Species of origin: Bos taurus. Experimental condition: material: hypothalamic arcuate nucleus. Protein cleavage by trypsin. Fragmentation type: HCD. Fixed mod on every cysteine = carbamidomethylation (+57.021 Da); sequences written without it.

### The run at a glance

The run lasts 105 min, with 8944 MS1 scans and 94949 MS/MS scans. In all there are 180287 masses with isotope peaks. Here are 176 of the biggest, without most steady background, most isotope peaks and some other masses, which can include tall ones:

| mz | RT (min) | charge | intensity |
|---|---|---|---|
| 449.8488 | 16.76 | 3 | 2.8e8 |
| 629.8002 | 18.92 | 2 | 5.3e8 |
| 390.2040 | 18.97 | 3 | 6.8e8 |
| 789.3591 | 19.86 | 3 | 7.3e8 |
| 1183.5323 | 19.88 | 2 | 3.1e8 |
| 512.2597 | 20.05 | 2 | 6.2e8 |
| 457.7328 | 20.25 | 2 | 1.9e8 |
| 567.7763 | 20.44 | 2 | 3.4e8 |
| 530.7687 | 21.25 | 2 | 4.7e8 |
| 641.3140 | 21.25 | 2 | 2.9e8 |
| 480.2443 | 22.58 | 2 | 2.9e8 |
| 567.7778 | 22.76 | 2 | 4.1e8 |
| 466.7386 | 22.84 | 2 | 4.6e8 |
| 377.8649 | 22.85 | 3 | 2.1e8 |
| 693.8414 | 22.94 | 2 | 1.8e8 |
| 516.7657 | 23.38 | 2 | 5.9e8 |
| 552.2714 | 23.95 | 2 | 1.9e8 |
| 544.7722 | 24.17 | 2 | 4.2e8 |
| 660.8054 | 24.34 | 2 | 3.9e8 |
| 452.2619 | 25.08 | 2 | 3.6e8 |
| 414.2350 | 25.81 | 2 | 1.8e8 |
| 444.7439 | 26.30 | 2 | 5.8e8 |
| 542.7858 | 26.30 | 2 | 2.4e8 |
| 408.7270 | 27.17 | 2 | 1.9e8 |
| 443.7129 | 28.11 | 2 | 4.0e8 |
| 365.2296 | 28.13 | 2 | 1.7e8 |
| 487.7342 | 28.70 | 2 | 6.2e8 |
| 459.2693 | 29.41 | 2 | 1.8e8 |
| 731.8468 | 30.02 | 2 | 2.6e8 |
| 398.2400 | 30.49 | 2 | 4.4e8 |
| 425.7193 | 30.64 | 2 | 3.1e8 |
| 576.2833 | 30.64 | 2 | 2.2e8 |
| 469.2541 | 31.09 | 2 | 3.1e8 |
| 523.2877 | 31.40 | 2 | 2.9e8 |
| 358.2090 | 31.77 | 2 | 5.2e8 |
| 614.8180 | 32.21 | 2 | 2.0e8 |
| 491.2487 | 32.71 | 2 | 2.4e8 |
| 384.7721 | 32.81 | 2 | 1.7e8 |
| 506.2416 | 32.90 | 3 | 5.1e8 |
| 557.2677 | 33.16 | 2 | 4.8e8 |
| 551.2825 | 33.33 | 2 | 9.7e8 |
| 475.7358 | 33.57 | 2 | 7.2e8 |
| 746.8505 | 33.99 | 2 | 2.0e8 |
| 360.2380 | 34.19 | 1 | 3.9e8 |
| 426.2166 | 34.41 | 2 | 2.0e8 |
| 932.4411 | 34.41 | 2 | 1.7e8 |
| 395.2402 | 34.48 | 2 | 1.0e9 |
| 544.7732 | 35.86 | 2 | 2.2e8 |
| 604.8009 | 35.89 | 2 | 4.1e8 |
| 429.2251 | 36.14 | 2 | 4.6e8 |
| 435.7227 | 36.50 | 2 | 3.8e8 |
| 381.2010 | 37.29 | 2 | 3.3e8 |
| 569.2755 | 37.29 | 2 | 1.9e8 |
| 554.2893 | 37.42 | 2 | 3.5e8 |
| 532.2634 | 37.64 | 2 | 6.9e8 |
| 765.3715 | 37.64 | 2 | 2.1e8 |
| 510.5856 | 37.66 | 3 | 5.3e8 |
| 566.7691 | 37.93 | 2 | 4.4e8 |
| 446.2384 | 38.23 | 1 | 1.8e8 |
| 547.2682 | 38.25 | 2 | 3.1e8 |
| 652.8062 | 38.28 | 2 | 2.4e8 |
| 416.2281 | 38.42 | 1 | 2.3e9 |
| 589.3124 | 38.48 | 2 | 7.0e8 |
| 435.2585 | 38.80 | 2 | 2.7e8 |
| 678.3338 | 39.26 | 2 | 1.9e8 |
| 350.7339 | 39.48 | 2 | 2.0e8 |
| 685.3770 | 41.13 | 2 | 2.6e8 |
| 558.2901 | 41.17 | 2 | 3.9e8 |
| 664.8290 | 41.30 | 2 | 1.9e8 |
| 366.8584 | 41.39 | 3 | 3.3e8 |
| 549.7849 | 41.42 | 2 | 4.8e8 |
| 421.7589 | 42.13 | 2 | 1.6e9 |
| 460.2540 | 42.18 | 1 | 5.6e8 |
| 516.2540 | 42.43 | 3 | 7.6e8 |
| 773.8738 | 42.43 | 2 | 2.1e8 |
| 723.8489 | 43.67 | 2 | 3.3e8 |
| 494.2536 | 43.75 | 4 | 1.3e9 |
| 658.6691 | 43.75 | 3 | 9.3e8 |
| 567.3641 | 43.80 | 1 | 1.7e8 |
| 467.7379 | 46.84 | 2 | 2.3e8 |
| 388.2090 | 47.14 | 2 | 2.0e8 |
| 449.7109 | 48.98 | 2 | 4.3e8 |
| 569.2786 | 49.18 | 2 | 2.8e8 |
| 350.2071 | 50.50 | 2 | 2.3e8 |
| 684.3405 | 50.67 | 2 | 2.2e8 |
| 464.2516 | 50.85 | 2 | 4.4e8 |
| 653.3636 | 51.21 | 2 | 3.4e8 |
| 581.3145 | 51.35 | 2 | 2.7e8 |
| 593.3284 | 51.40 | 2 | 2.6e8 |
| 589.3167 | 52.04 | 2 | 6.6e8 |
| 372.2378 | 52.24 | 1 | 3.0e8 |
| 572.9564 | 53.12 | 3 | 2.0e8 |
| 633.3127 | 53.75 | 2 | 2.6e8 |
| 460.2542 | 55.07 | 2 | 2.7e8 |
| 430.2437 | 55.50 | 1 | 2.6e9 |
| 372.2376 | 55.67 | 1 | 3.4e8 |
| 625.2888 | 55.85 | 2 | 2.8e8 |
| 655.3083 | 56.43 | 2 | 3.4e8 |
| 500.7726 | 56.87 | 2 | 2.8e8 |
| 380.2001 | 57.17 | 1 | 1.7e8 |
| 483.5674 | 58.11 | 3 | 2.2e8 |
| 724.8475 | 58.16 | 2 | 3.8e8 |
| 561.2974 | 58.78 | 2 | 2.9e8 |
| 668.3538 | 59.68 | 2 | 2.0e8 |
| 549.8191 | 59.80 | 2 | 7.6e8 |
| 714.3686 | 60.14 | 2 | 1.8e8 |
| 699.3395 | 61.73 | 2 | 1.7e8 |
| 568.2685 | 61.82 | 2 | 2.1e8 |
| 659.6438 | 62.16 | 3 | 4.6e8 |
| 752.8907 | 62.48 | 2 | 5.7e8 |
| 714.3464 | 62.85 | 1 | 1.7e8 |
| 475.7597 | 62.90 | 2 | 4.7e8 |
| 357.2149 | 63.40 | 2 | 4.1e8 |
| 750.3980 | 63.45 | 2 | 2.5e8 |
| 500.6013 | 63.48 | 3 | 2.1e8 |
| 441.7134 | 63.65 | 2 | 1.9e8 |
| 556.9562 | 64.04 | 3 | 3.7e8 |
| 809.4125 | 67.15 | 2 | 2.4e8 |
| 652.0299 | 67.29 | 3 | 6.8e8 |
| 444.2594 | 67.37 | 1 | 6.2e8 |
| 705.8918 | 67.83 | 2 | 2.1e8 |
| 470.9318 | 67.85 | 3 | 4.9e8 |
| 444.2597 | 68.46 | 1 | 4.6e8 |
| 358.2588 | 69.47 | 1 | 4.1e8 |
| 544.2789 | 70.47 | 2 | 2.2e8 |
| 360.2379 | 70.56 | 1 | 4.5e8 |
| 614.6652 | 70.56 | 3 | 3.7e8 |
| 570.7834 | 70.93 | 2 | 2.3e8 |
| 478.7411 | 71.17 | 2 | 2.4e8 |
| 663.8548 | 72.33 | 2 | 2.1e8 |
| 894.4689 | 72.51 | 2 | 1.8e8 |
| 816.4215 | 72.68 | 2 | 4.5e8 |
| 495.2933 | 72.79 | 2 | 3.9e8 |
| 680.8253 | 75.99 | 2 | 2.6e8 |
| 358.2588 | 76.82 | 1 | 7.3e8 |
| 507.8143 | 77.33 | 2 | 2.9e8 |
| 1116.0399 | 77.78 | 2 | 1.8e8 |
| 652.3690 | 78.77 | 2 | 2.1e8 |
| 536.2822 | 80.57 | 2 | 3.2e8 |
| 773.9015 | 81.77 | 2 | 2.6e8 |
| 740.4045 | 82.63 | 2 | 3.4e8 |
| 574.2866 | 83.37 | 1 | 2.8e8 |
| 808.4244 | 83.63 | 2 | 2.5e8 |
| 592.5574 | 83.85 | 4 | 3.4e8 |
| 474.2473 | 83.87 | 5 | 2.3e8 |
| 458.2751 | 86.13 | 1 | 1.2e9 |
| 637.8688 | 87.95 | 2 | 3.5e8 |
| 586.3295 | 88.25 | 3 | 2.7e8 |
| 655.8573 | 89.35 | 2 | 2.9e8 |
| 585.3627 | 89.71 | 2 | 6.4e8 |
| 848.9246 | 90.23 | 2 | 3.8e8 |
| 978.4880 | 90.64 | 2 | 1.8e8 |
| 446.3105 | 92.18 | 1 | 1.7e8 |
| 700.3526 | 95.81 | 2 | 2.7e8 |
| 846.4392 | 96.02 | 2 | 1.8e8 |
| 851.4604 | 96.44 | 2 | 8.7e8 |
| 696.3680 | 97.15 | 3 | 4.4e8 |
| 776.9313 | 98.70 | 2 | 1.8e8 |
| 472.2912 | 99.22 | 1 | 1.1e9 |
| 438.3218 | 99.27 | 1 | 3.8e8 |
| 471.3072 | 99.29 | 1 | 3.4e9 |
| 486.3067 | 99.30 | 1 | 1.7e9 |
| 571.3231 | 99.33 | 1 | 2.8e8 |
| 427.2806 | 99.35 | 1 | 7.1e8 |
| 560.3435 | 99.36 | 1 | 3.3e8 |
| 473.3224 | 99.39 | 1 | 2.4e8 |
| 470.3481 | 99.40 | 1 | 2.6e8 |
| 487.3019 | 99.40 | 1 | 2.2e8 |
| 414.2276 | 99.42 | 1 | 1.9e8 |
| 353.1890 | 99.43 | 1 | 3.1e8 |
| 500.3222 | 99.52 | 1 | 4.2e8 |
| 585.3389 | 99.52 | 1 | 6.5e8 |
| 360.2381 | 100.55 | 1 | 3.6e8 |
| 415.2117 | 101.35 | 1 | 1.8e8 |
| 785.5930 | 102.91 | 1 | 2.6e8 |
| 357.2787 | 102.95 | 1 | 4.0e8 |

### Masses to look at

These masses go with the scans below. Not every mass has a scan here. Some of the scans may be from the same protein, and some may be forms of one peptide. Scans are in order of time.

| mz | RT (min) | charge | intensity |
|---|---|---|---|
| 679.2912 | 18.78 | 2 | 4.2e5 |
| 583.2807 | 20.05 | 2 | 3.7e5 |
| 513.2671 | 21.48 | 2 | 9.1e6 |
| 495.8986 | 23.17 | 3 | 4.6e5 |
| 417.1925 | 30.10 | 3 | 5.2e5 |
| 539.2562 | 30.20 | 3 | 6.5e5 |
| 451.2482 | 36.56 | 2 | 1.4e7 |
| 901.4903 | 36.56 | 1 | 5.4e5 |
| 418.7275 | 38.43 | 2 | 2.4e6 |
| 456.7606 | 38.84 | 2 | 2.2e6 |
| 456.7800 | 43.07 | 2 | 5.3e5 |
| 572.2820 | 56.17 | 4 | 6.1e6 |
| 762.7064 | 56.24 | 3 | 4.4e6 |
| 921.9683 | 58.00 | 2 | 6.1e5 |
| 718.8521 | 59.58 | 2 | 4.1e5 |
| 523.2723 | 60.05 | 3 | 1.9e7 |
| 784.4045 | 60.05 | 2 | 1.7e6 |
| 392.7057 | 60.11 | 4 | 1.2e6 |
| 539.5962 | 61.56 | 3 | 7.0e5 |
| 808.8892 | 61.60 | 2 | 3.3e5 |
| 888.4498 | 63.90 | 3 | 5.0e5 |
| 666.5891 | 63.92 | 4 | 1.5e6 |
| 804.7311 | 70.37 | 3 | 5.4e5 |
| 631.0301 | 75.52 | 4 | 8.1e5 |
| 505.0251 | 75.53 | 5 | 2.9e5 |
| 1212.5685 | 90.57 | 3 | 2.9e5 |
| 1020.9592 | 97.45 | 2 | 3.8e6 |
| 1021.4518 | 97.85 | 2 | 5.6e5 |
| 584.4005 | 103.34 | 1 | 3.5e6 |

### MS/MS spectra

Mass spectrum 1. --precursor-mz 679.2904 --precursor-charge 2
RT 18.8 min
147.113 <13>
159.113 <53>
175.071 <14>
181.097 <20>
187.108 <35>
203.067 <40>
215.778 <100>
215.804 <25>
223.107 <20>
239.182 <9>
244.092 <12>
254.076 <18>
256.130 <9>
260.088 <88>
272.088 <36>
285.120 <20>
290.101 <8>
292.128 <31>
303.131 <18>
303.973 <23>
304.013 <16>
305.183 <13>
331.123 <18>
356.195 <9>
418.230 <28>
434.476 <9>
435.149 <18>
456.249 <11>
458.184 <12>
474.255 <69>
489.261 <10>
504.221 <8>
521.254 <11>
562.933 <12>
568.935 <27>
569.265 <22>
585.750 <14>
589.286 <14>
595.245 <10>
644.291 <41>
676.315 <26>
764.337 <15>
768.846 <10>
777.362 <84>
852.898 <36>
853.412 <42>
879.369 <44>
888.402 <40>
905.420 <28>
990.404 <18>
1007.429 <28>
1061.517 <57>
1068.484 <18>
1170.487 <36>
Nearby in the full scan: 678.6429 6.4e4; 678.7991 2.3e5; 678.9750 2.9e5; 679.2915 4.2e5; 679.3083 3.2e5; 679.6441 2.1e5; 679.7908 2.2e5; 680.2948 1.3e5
Possible identities:
* DSSYQTSDPTEK, 0.99
Identified fragments: y1 147.113, a2 175.071, b2 203.067, b3-H2O 272.088, b3 290.101, b4-H2O 435.149, y4-H2O 456.249, y4 474.255, y5 589.286, y6 676.315, y7 777.362, y8-NH3 888.402, y8 905.420, y9 1068.484

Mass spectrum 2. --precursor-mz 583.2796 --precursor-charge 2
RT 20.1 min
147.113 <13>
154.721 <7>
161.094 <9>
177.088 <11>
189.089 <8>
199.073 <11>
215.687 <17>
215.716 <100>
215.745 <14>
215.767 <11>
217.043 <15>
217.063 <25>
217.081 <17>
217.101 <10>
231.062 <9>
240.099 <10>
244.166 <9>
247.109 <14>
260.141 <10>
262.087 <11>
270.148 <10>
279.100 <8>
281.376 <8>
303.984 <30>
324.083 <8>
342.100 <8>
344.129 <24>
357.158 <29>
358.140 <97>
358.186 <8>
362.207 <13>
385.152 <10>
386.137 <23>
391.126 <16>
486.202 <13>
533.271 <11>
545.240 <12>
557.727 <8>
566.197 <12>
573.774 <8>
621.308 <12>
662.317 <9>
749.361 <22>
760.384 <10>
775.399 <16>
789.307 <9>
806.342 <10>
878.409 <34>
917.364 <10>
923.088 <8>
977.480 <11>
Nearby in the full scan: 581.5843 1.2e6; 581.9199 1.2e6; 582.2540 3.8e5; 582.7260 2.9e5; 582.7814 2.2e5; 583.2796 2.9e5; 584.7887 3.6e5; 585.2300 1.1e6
Possible identities:
* STVEQCVSQK, 0.99
Identified fragments: y1 147.113, a2 161.094, b2 189.089, b3-H2O 270.148, y3 362.207, y5 621.308, y6 749.361, y7 878.409, y8 977.480

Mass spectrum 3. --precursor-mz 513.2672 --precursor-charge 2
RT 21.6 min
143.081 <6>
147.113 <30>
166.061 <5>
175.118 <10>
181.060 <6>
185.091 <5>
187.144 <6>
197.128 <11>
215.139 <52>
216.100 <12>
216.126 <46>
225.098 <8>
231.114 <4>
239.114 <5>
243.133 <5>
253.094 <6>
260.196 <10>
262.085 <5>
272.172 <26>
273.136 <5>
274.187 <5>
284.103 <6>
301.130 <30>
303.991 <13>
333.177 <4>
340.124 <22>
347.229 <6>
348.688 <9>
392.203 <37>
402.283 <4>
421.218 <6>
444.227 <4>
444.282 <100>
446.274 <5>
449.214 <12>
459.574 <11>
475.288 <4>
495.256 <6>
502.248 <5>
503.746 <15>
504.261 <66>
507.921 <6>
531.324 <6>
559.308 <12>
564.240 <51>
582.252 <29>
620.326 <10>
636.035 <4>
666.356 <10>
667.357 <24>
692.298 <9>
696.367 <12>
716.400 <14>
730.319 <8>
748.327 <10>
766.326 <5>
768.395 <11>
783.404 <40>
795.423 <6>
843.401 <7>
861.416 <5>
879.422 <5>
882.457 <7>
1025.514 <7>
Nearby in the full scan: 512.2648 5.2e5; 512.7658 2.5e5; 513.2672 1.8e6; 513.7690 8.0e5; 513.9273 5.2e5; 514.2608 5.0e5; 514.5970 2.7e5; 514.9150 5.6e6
Possible identities:
* EISHDPSLK, 0.99
Identified fragments: y1 147.113, internal PS 185.091, a2 215.139, internal SH 225.098, b2 243.133, internal HD 253.094, y2 260.196, internal SHD 340.124, y3 347.229, y6++ 348.688, y7++ 392.203, y4 444.282, b4-H2O 449.214, prec-H2O++ 504.261, y5 559.308, b5-H2O 564.240, b5 582.252, y6 696.367, b7-H2O 748.327, y7 783.404, b8-H2O 861.416, b8 879.422

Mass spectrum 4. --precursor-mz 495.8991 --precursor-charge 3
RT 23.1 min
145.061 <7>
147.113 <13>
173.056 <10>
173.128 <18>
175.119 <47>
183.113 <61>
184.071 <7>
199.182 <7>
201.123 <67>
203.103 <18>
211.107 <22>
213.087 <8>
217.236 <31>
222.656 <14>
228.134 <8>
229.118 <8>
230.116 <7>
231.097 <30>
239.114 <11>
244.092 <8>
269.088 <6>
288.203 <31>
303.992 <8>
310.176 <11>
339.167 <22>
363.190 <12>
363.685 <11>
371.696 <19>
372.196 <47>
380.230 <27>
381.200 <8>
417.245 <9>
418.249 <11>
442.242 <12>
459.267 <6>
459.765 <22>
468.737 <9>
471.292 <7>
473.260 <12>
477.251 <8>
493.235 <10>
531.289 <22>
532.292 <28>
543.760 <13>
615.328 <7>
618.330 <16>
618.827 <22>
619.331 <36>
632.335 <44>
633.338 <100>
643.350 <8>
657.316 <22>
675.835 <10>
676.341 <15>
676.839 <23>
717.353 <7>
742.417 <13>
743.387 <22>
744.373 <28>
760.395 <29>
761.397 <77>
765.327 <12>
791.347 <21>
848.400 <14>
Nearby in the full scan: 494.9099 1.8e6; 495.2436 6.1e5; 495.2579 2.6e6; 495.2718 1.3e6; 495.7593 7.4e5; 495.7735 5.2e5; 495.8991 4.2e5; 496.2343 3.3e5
Possible identities:
* GDGGITHSEEINEK, 0.90
Identified fragments: a2 145.061, y1 147.113, b2 173.056, b4-H2O 269.088, y8++ 493.235, y9++ 543.760, y5 632.335, y12++ 657.316, y7 848.400

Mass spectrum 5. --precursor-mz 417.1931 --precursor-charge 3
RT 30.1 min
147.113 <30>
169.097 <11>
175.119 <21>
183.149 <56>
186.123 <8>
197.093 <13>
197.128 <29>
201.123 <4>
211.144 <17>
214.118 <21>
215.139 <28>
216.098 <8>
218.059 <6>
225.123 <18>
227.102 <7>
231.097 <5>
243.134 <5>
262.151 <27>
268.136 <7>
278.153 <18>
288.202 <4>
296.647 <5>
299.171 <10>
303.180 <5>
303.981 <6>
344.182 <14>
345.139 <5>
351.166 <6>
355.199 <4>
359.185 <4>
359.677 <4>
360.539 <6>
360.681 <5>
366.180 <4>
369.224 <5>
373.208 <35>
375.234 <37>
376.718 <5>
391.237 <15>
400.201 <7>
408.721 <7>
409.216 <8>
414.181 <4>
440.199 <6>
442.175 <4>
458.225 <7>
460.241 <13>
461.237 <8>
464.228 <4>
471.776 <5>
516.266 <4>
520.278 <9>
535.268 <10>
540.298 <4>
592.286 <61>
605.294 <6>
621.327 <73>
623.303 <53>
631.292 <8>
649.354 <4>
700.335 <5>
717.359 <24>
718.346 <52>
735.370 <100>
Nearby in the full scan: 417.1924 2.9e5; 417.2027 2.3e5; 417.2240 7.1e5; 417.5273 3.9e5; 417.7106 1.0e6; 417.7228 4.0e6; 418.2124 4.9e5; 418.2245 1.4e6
Possible identities:
* ELGATM[Oxidation]DGFHR, 0.90
Identified fragments: y1 175.119, a2 215.139, b2-H2O 225.123, b2 243.134, y4 516.266, y5 631.292

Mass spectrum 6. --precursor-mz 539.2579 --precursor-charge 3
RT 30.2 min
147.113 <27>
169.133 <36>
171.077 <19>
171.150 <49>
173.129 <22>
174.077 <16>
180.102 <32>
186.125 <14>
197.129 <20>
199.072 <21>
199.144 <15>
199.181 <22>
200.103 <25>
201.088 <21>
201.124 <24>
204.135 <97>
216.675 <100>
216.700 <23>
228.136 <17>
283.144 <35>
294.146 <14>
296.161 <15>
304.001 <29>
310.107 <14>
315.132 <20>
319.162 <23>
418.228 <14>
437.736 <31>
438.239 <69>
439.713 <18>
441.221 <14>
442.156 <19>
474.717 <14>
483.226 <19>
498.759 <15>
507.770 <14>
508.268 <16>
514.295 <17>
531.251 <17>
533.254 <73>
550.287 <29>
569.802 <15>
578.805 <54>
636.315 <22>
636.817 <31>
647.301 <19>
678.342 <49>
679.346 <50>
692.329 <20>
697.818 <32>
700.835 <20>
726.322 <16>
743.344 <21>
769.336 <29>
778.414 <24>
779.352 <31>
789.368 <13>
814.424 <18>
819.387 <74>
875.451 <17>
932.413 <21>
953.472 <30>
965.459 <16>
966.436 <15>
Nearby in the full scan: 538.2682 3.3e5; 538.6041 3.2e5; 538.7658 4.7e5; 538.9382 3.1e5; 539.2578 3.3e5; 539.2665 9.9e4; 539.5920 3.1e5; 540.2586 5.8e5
Possible identities:
* QSEDGPAERDLVDGK, 0.99
Identified fragments: y1 147.113, y2-H2O 186.125, b2-NH3 199.072, y2 204.135, y3 319.162, y4 418.228, b4-H2O 442.156, y5-NH3 514.295, prec-H2O+++ 533.254, y10++ 550.287, y11-H2O++ 569.802, y11++ 578.805, y12++ 636.315, y12++ isotope 636.817, y13-NH3++ 692.329, b13-H2O++ 697.818, y13++ 700.835, b14-H2O++ 726.322

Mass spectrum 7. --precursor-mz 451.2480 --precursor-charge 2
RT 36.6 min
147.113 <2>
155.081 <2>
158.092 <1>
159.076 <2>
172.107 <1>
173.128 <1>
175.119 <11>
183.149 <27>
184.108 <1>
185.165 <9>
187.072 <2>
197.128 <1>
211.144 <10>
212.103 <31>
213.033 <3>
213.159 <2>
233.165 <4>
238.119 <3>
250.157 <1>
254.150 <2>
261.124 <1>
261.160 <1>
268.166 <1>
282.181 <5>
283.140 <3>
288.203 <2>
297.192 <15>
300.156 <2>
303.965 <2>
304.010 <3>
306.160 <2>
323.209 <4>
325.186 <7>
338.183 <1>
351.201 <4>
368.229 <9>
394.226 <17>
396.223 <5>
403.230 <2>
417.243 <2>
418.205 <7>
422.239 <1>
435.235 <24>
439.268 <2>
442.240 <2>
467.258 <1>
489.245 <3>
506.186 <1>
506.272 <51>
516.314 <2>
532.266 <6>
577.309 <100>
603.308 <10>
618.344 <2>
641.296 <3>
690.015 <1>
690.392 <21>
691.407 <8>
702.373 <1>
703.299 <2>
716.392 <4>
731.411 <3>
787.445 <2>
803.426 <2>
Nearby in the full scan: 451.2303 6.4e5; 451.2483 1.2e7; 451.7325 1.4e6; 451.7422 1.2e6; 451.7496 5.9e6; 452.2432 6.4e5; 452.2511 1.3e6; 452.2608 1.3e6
Possible identities:
* GGPLAAPYR, 0.99
Identified fragments: internal GP 155.081, y1-NH3 158.092, y1 175.119, internal PL-CO 183.149, a3 184.108, internal PL 211.144, b3 212.103, internal PY 261.124, internal GPL 268.166, internal PLA 282.181, a4 297.192, b4 325.186, y2 338.183, a5 368.229, y7++ 394.226, b5 396.223, y3-NH3 418.205, y3 435.235, a6 439.268, prec-H2O++ 442.240, b6 467.258, y4-NH3 489.245, y4 506.272, y5 577.309, y6 690.392, y7 787.445

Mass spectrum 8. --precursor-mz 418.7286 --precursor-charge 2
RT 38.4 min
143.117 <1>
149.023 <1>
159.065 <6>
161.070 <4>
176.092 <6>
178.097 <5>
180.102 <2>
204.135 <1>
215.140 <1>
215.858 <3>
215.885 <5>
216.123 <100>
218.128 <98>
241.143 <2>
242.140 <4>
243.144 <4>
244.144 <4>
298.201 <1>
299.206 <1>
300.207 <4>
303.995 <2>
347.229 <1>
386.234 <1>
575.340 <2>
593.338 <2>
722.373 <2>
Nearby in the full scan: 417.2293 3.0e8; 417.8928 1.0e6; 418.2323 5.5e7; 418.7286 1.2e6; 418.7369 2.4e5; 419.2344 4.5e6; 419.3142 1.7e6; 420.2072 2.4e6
Possible identities:
* NFVELSK, 0.90
Identified fragments: y3 347.229, y5 575.340

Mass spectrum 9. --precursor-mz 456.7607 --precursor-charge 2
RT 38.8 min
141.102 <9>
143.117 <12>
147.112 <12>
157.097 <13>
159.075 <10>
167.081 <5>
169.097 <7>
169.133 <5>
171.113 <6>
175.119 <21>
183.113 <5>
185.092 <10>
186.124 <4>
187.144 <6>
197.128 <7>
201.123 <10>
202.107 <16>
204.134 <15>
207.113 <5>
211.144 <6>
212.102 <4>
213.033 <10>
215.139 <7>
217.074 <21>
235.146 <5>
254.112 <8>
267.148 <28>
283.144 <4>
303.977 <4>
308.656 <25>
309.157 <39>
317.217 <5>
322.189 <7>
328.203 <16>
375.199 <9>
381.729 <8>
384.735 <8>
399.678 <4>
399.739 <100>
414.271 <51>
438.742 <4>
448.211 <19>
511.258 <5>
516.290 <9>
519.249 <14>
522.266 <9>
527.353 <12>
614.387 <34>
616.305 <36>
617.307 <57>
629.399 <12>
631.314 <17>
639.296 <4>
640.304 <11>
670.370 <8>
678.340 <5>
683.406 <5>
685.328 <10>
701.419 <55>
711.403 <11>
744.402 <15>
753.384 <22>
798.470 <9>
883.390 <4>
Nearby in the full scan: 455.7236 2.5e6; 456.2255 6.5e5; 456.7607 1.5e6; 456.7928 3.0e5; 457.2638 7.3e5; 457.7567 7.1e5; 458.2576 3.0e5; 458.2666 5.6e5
Possible identities:
* GGPSSLPLGK, 0.99
Identified fragments: y1 147.112, y2-H2O 186.124, y2 204.134, b3 212.102, y3 317.217, y8++ 399.739, y4 414.271, y5 527.353, y6 614.387, y7-H2O 683.406, y7 701.419, y8 798.470

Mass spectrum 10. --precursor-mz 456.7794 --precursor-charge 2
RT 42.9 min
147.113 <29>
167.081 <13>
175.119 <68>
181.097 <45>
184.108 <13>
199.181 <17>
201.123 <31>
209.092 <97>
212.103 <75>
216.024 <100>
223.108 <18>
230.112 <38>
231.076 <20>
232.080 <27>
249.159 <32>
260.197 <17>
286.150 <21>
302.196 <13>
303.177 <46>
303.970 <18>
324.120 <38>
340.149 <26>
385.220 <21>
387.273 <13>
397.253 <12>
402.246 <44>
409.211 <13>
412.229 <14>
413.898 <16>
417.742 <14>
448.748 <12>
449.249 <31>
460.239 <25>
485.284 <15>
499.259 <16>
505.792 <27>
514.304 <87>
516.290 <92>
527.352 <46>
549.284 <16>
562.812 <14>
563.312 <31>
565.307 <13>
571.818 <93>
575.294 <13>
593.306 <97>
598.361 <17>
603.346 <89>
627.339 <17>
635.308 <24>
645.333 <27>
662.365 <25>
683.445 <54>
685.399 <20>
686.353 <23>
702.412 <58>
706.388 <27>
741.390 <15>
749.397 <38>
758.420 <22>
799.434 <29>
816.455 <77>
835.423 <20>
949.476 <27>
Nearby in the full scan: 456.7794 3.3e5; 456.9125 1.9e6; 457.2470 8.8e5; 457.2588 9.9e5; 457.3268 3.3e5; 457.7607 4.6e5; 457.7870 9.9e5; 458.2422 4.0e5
Possible identities:
* TQGVPAVLK, 0.60
Identified fragments: y1 147.113, b2-H2O 212.103, b2 230.112, y2 260.197, y5 527.352, y7 683.445
Likely also present: EPDLRLENVQR/3 at m/z 456.91, with y1 175.119, y2 303.177, y3 402.246, y4 516.290, y5 645.333, y6 758.420

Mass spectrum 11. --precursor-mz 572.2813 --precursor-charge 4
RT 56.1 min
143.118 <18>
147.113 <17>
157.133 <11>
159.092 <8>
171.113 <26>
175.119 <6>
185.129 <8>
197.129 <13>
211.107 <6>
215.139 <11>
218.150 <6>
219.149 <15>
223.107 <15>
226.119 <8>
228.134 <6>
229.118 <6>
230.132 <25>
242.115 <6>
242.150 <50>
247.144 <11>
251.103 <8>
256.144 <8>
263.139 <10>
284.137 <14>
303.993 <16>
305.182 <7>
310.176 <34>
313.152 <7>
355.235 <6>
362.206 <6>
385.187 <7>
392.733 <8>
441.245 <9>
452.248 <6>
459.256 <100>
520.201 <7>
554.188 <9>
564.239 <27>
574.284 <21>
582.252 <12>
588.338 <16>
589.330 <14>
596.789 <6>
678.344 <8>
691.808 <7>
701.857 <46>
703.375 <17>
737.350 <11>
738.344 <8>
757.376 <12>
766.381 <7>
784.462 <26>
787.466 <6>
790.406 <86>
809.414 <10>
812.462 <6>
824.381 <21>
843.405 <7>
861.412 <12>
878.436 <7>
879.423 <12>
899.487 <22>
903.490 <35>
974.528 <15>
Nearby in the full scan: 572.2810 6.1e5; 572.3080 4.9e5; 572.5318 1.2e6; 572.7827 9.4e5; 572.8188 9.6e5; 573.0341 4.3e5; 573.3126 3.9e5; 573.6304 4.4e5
Against scan 3, the neutral mass is about 1260.58 Da heavier. The peaks in common include scan 3's b5, b8 and y1.
Possible identities:
* EISHDPSLKPWTASYDPGSAK, 0.99
Identified fragments: y1 147.113, immonium W 159.092, a2 215.139, y2 218.150, y5++ 230.132, internal PGS 242.115, y3 305.182, internal PGSA 313.152, y4 362.206, internal PWT 385.187, y5-H2O 441.245, y5 459.256, b5-H2O 564.239, y6 574.284, b5 582.252, y7 737.350, b14-H2O++ 766.381, y8 824.381, b8-H2O 861.412, b8 879.423

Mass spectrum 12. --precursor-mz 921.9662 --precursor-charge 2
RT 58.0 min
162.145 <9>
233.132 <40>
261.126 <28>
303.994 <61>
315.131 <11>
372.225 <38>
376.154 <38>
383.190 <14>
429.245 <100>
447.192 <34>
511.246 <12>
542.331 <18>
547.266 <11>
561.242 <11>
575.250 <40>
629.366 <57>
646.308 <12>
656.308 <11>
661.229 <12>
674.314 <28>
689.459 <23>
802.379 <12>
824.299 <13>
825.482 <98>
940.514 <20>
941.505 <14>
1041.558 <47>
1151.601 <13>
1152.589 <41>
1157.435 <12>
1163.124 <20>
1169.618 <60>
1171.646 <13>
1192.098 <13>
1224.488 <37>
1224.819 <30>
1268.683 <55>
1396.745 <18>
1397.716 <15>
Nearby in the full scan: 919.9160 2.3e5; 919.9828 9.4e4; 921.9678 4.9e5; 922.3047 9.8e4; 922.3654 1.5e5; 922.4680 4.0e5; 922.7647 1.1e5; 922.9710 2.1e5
Possible identities:
* M[Oxidation]LDAQVQTDPVSIGPAGK, 0.99
Identified fragments: a2 233.132, b2 261.126, internal DAQ 315.131, y4 372.225, b3 376.154, b4-CH4SO 383.190, y5 429.245, b4 447.192, y6 542.331, b5 575.250, y7 629.366, b6-H2O 656.308, b6 674.314, b7 802.379, y9 825.482, y10 940.514, y11 1041.558, y12-H2O 1151.601, y12-NH3 1152.589, y12 1169.618, y13 1268.683, y14 1396.745

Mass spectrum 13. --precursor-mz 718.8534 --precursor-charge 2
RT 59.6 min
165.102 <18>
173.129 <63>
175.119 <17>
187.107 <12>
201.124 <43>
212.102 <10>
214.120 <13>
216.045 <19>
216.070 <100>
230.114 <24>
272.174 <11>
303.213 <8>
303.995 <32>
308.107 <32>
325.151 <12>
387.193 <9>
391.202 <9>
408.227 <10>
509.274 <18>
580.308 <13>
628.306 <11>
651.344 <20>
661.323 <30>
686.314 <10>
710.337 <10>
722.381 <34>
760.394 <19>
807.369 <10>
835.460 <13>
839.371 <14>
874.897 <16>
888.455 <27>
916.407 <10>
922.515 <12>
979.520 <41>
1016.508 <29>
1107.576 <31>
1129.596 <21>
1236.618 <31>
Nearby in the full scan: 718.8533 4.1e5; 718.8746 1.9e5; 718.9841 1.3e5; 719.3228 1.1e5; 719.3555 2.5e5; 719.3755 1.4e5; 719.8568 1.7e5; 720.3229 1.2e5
Possible identities:
* FCIQQVGDVTNR, 0.99
Identified fragments: y1 175.119, b2 308.107, y6 661.323, prec-NH3++ 710.337, y7 760.394, y8 888.455, y9 1016.508, y10 1129.596
Likely also present: TVEGAGSIAAATGFGK/2 at m/z 718.87, with b2 201.124, y4 408.227, y5 509.274, y6 580.308, y7 651.344, y8 722.381, y11 979.520, y13 1107.576, y14 1236.618

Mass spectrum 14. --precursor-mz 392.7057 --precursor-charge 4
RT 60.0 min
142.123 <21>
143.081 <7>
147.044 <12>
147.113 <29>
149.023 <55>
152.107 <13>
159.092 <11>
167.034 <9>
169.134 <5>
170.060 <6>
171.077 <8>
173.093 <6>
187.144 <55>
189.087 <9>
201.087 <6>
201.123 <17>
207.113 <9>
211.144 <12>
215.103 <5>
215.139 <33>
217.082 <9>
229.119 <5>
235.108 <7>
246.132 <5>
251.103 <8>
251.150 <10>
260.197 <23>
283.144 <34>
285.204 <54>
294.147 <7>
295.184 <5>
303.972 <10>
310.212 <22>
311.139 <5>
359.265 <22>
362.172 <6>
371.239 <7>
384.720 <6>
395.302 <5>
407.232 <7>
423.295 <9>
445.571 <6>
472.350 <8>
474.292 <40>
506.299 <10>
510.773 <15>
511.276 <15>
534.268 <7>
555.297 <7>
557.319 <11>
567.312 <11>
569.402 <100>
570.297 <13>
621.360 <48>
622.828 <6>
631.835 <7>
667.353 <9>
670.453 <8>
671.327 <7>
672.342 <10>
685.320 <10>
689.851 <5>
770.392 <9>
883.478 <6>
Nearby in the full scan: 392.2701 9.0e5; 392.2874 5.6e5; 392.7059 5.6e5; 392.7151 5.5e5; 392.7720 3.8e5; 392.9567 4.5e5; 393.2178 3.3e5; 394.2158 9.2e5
Possible identities:
* YAAELHLVHWNSK, 0.90
Identified fragments: y1 147.113, immonium W 159.092, a2 207.113, b2 235.108, y8++ 510.773, y8++ isotope 511.276, y4 534.268, y9++ 567.312, y10-H2O++ 622.828, y10++ 631.835, y11++ 667.353, y5 671.327, y6 770.392, y7 883.478

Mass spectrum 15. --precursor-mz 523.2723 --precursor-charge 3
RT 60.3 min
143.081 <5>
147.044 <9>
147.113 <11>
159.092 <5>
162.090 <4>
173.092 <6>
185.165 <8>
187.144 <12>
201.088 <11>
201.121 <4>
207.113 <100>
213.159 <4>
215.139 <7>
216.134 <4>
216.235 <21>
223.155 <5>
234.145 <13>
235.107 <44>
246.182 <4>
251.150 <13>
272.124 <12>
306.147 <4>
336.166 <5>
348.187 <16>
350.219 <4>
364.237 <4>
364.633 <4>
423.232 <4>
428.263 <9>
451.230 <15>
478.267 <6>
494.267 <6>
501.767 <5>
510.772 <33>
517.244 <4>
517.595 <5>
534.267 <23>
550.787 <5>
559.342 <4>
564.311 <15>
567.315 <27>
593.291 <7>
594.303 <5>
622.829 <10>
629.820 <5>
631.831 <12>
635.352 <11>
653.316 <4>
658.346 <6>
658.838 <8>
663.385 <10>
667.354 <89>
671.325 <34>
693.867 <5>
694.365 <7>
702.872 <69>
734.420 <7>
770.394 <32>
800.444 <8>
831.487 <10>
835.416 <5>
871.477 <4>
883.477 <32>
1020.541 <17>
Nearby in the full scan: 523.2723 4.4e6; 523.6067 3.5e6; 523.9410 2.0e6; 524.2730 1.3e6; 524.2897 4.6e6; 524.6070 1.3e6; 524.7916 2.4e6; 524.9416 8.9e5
The same neutral mass as scan 14, in a different charge state and at about the same time. Recurring here: that scan's y4, y5, y6, y7, y8++, y9++, y10++ and y11++.
Possible identities:
* YAAELHLVHWNSK, 0.99
Identified fragments: internal AA 143.081, y1 147.113, immonium W 159.092, internal AE-CO 173.092, internal LV-CO 185.165, internal AE 201.088, a2 207.113, internal LV 213.159, y2-H2O 216.134, internal LH-CO 223.155, y2 234.145, b2 235.107, internal LH 251.150, internal AAE 272.124, b3 306.147, y5++ 336.166, y3 348.187, internal HLV 350.219, internal LHL 364.237, internal AELH 451.230, y8-H2O++ 501.767, y8++ 510.772, y4-NH3 517.244, prec-NH3+++ 517.595, y4 534.267, y9++ 567.315, y10-H2O++ 622.829, y10++ 631.831, y5-H2O 653.316, y11-H2O++ 658.346, y11++ 667.354, y5 671.325, y12-H2O++ 693.867, y12-NH3++ 694.365, y12++ 702.872, y6 770.394, y7 883.477, y8 1020.541

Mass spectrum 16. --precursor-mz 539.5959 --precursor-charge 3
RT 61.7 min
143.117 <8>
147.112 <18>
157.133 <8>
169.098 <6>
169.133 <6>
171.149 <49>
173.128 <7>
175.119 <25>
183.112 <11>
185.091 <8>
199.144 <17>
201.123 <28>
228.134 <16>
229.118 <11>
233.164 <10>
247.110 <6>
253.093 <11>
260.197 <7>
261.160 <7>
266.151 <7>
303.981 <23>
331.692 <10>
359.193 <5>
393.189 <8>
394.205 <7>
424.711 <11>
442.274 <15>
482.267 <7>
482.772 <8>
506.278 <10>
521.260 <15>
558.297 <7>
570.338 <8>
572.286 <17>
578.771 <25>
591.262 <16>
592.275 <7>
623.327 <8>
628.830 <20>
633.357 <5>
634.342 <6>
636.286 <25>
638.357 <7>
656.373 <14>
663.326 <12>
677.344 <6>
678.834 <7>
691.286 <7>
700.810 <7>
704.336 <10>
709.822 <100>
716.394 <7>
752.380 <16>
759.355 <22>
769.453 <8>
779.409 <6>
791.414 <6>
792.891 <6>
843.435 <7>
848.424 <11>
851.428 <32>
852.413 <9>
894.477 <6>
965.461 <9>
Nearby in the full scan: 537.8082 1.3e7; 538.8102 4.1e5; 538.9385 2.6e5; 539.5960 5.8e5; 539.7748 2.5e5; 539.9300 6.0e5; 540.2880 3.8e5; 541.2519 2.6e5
Possible identities:
* VVFDDTYDRSMLR, 0.99
Identified fragments: a2 171.149, y1 175.119, b2 199.144, y5++ 331.692, y4 506.278, y8++ 521.260, y9++ 578.771, b10-NH3++ 591.262, y10++ 636.286, y11-H2O++ 700.810, y11++ 709.822, y12++ 759.355

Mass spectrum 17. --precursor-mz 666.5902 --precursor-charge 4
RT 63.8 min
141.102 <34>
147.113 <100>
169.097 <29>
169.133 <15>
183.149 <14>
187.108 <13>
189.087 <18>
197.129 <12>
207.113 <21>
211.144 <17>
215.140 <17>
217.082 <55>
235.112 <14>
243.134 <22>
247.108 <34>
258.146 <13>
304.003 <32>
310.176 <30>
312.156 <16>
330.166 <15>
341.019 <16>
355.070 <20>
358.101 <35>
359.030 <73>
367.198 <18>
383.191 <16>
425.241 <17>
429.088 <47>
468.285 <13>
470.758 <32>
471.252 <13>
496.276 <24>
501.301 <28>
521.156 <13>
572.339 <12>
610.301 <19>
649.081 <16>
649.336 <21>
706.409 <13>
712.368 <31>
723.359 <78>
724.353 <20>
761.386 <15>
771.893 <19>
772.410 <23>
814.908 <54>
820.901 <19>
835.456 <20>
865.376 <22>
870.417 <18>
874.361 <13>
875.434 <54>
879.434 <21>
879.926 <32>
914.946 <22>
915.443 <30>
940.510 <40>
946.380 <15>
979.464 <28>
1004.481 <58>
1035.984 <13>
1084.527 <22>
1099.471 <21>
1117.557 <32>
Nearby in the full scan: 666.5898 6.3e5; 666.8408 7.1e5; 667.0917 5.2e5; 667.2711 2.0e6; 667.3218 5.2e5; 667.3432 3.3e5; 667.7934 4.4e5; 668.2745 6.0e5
Possible identities:
* APVDLPLEAESTEHPHPAAEAPGLSK, 0.90
Identified fragments: a2 141.102, y1 147.113, b2 169.097, internal GLS 258.146, internal PVD 312.156, b4 383.191, internal PVDL 425.241, a5 468.285, y10++ 470.758, b5 496.276, y5 501.301, y6 572.339, y18+++ 610.301, b7 706.409, y21+++ 723.359, y8 772.410, y16++ 814.908, b8 835.456, y17-H2O++ 870.417, y17++ 879.434, y18++ 914.946, y18++ isotope 915.443, y10 940.510, y19++ 979.464, y21++ 1084.527

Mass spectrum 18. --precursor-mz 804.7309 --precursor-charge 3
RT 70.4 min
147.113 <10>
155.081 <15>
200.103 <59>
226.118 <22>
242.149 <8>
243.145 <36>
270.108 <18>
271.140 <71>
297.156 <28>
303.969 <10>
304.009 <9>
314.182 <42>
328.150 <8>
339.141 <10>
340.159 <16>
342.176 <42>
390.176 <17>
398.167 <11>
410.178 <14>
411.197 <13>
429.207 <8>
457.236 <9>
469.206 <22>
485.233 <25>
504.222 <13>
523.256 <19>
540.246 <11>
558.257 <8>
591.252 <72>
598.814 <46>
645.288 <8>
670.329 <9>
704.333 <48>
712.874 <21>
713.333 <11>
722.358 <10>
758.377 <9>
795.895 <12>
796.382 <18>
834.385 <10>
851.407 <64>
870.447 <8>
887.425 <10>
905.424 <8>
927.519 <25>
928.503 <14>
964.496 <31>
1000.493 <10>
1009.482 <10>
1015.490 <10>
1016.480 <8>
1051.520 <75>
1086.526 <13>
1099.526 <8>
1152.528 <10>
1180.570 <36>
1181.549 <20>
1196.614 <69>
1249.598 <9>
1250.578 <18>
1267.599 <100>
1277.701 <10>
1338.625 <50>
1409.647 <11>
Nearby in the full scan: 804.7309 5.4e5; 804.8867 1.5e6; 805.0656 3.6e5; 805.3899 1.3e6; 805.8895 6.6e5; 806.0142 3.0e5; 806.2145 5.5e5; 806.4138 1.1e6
Possible identities:
* AGQEVPTVSCSVPGDPEQLEIAK at M+1, 0.55
Identified fragments: y1 147.113, b5 485.233, y11++ 598.814, y8 927.519, y11 1196.614

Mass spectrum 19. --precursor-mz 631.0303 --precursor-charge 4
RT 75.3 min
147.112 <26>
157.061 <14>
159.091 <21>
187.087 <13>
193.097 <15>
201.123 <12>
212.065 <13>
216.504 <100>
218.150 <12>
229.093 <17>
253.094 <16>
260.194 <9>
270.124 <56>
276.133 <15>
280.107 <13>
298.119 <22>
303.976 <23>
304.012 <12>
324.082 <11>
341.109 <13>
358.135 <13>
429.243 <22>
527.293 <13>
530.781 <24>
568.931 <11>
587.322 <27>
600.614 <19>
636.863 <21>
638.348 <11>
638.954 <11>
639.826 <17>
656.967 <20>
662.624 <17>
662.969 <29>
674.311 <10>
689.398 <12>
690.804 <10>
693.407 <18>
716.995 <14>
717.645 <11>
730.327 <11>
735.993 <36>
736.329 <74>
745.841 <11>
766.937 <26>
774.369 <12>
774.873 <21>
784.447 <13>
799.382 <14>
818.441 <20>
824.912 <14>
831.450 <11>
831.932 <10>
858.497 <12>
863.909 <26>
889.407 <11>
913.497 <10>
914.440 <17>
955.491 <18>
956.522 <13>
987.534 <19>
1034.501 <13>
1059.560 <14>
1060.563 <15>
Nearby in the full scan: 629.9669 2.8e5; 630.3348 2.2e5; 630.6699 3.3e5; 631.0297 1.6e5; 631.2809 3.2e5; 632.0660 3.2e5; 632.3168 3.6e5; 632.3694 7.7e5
Possible identities:
* EWGYADHN[Deamidated]GPDHWHELFPNAK, 0.90
Identified fragments: y1 147.112, immonium W 159.091, y2-NH3 201.123, y2 218.150, b2-H2O 298.119, y4 429.243, y15+++ 600.614, y16+++ 638.954, y10++ 639.826, y17+++ 662.624, y6 689.398, y18+++ 716.995, y19+++ 735.993, y19+++ isotope 736.329, y13++ 774.369, y13++ isotope 774.873, y7 818.441, y8 955.491

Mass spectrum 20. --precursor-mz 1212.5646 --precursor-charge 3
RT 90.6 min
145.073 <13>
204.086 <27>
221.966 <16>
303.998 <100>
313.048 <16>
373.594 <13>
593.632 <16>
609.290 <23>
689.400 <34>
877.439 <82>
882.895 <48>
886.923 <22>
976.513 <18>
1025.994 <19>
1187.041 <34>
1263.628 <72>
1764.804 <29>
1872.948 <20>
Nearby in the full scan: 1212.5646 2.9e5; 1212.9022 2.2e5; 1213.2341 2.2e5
Possible identities:
* GTNVMVTHYFLPPEDAVPTDDDSGTVPDYNQLK, 0.60
Identified fragments: internal PPEDAV 609.290, y7 877.439, y16++ 882.895, b16++ 886.923, y8 976.513, y22++ 1187.041, b11 1263.628, y16 1764.804

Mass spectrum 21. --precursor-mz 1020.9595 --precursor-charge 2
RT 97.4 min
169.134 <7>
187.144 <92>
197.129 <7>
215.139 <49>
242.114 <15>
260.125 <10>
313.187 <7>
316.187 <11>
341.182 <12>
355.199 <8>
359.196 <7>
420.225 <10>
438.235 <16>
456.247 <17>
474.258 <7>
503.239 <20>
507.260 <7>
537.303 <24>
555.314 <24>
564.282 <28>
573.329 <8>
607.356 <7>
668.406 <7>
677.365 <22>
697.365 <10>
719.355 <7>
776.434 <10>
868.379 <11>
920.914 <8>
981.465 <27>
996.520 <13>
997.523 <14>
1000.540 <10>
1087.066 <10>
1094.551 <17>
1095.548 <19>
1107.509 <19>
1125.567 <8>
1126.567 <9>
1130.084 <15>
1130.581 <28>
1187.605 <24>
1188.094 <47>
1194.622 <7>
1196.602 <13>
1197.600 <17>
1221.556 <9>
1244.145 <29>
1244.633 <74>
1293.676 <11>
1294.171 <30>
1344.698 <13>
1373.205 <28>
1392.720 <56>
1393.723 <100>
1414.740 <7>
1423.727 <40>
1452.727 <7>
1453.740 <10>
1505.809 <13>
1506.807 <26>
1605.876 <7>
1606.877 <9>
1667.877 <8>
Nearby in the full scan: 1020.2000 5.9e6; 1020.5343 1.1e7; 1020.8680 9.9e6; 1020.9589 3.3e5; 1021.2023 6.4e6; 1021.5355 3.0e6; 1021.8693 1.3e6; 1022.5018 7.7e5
Possible identities:
* EAPFNNFNPSCLFPACR, 0.90
Identified fragments: y4 503.239, y15++ 920.914, y9 1107.509, y10 1221.556

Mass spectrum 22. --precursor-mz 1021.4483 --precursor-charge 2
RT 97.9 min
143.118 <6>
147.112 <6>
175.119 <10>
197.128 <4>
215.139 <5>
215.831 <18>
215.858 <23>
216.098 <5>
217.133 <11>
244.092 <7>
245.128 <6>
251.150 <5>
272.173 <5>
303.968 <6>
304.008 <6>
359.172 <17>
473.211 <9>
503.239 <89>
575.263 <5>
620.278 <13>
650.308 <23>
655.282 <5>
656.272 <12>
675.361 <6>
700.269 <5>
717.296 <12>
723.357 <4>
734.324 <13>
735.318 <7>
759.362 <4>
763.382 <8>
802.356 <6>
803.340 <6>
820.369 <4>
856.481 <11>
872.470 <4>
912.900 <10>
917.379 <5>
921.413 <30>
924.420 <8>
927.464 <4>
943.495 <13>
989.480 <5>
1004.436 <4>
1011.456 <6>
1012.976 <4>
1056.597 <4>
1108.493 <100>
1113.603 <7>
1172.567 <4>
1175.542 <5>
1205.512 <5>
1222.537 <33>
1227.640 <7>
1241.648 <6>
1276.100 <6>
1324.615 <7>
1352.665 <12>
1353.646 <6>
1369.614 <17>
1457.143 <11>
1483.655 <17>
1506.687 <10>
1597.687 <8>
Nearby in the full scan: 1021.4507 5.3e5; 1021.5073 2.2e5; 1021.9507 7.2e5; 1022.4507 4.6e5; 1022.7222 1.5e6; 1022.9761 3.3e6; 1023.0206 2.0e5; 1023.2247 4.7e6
Possible identities: unidentified

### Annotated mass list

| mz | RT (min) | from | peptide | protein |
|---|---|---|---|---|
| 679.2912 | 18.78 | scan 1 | DSSYQTSDPTEK | BCAS1 |
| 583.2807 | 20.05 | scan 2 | STVEQCVSQK | WASHC5 |
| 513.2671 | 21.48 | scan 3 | EISHDPSLK | CA3 |
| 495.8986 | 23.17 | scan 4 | GDGGITHSEEINEK | BCAS1 |
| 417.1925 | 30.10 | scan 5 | ELGATM[Oxidation]DGFHR | WASHC5 |
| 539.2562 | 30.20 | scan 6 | QSEDGPAERDLVDGK | BCAS1 |
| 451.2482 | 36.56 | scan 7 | GGPLAAPYR | CA3 |
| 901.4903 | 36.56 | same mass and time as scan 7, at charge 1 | GGPLAAPYR | CA3 |
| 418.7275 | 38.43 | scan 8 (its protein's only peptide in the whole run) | NFVELSK | TRANK1 (rests on one peptide) |
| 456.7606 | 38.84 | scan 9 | GGPSSLPLGK | BCAS1 |
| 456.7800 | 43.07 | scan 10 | TQGVPAVLK (uncertain) | HCFC1, if the peptide is right |
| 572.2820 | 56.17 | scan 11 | EISHDPSLKPWTASYDPGSAK | CA3 |
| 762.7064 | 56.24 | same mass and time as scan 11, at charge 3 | EISHDPSLKPWTASYDPGSAK | CA3 |
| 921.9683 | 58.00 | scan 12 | M[Oxidation]LDAQVQTDPVSIGPAGK | BCAS1 |
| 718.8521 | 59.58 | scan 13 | FCIQQVGDVTNR | PTPRA |
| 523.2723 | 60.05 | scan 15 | YAAELHLVHWNSK | CA3 |
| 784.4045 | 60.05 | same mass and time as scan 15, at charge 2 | YAAELHLVHWNSK | CA3 |
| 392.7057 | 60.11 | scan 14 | YAAELHLVHWNSK | CA3 |
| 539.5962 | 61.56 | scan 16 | VVFDDTYDRSMLR | CA3 |
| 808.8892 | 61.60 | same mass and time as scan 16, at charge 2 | VVFDDTYDRSMLR | CA3 |
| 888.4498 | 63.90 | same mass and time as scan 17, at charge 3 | APVDLPLEAESTEHPHPAAEAPGLSK | BCAS1 |
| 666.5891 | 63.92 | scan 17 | APVDLPLEAESTEHPHPAAEAPGLSK | BCAS1 |
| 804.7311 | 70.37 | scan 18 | AGQEVPTVSCSVPGDPEQLEIAK at M+1 (uncertain) | BCAS1, if the peptide is right |
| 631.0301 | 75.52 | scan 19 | EWGYADHN[Deamidated]GPDHWHELFPNAK | CA3 |
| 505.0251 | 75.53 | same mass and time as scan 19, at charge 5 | EWGYADHN[Deamidated]GPDHWHELFPNAK | CA3 |
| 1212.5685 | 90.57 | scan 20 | GTNVMVTHYFLPPEDAVPTDDDSGTVPDYNQLK (uncertain) | HCFC1, if the peptide is right |
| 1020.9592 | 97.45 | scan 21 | EAPFNNFNPSCLFPACR | CA3 |
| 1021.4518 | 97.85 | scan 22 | unknown | - |
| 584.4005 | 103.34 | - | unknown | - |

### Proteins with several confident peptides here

- Scans 1, 4, 6, 9, 12 and 17: 6 peptides of Brain enriched myelin associated protein 1 (BCAS1, A0A3Q1LQB6). These scans cover residues 207-247, 390-399, 480-505 and 593-610 of its 612 residues. Scan 18 may belong here too.
- Scans 2 and 5: 2 peptides of WASH complex subunit 5 (WASHC5, A0AAA9TMH1). These scans cover residues 749-759 and 1111-1120 of its 1165 residues.
- Scans 3, 7, 11, 14, 15, 16, 19 and 21: 7 peptides of Carbonic anhydrase 3 (CA3, Q3SZX4). These scans cover residues 4-24, 37-57, 68-89, 114-126 and 172-188 of its 260 residues.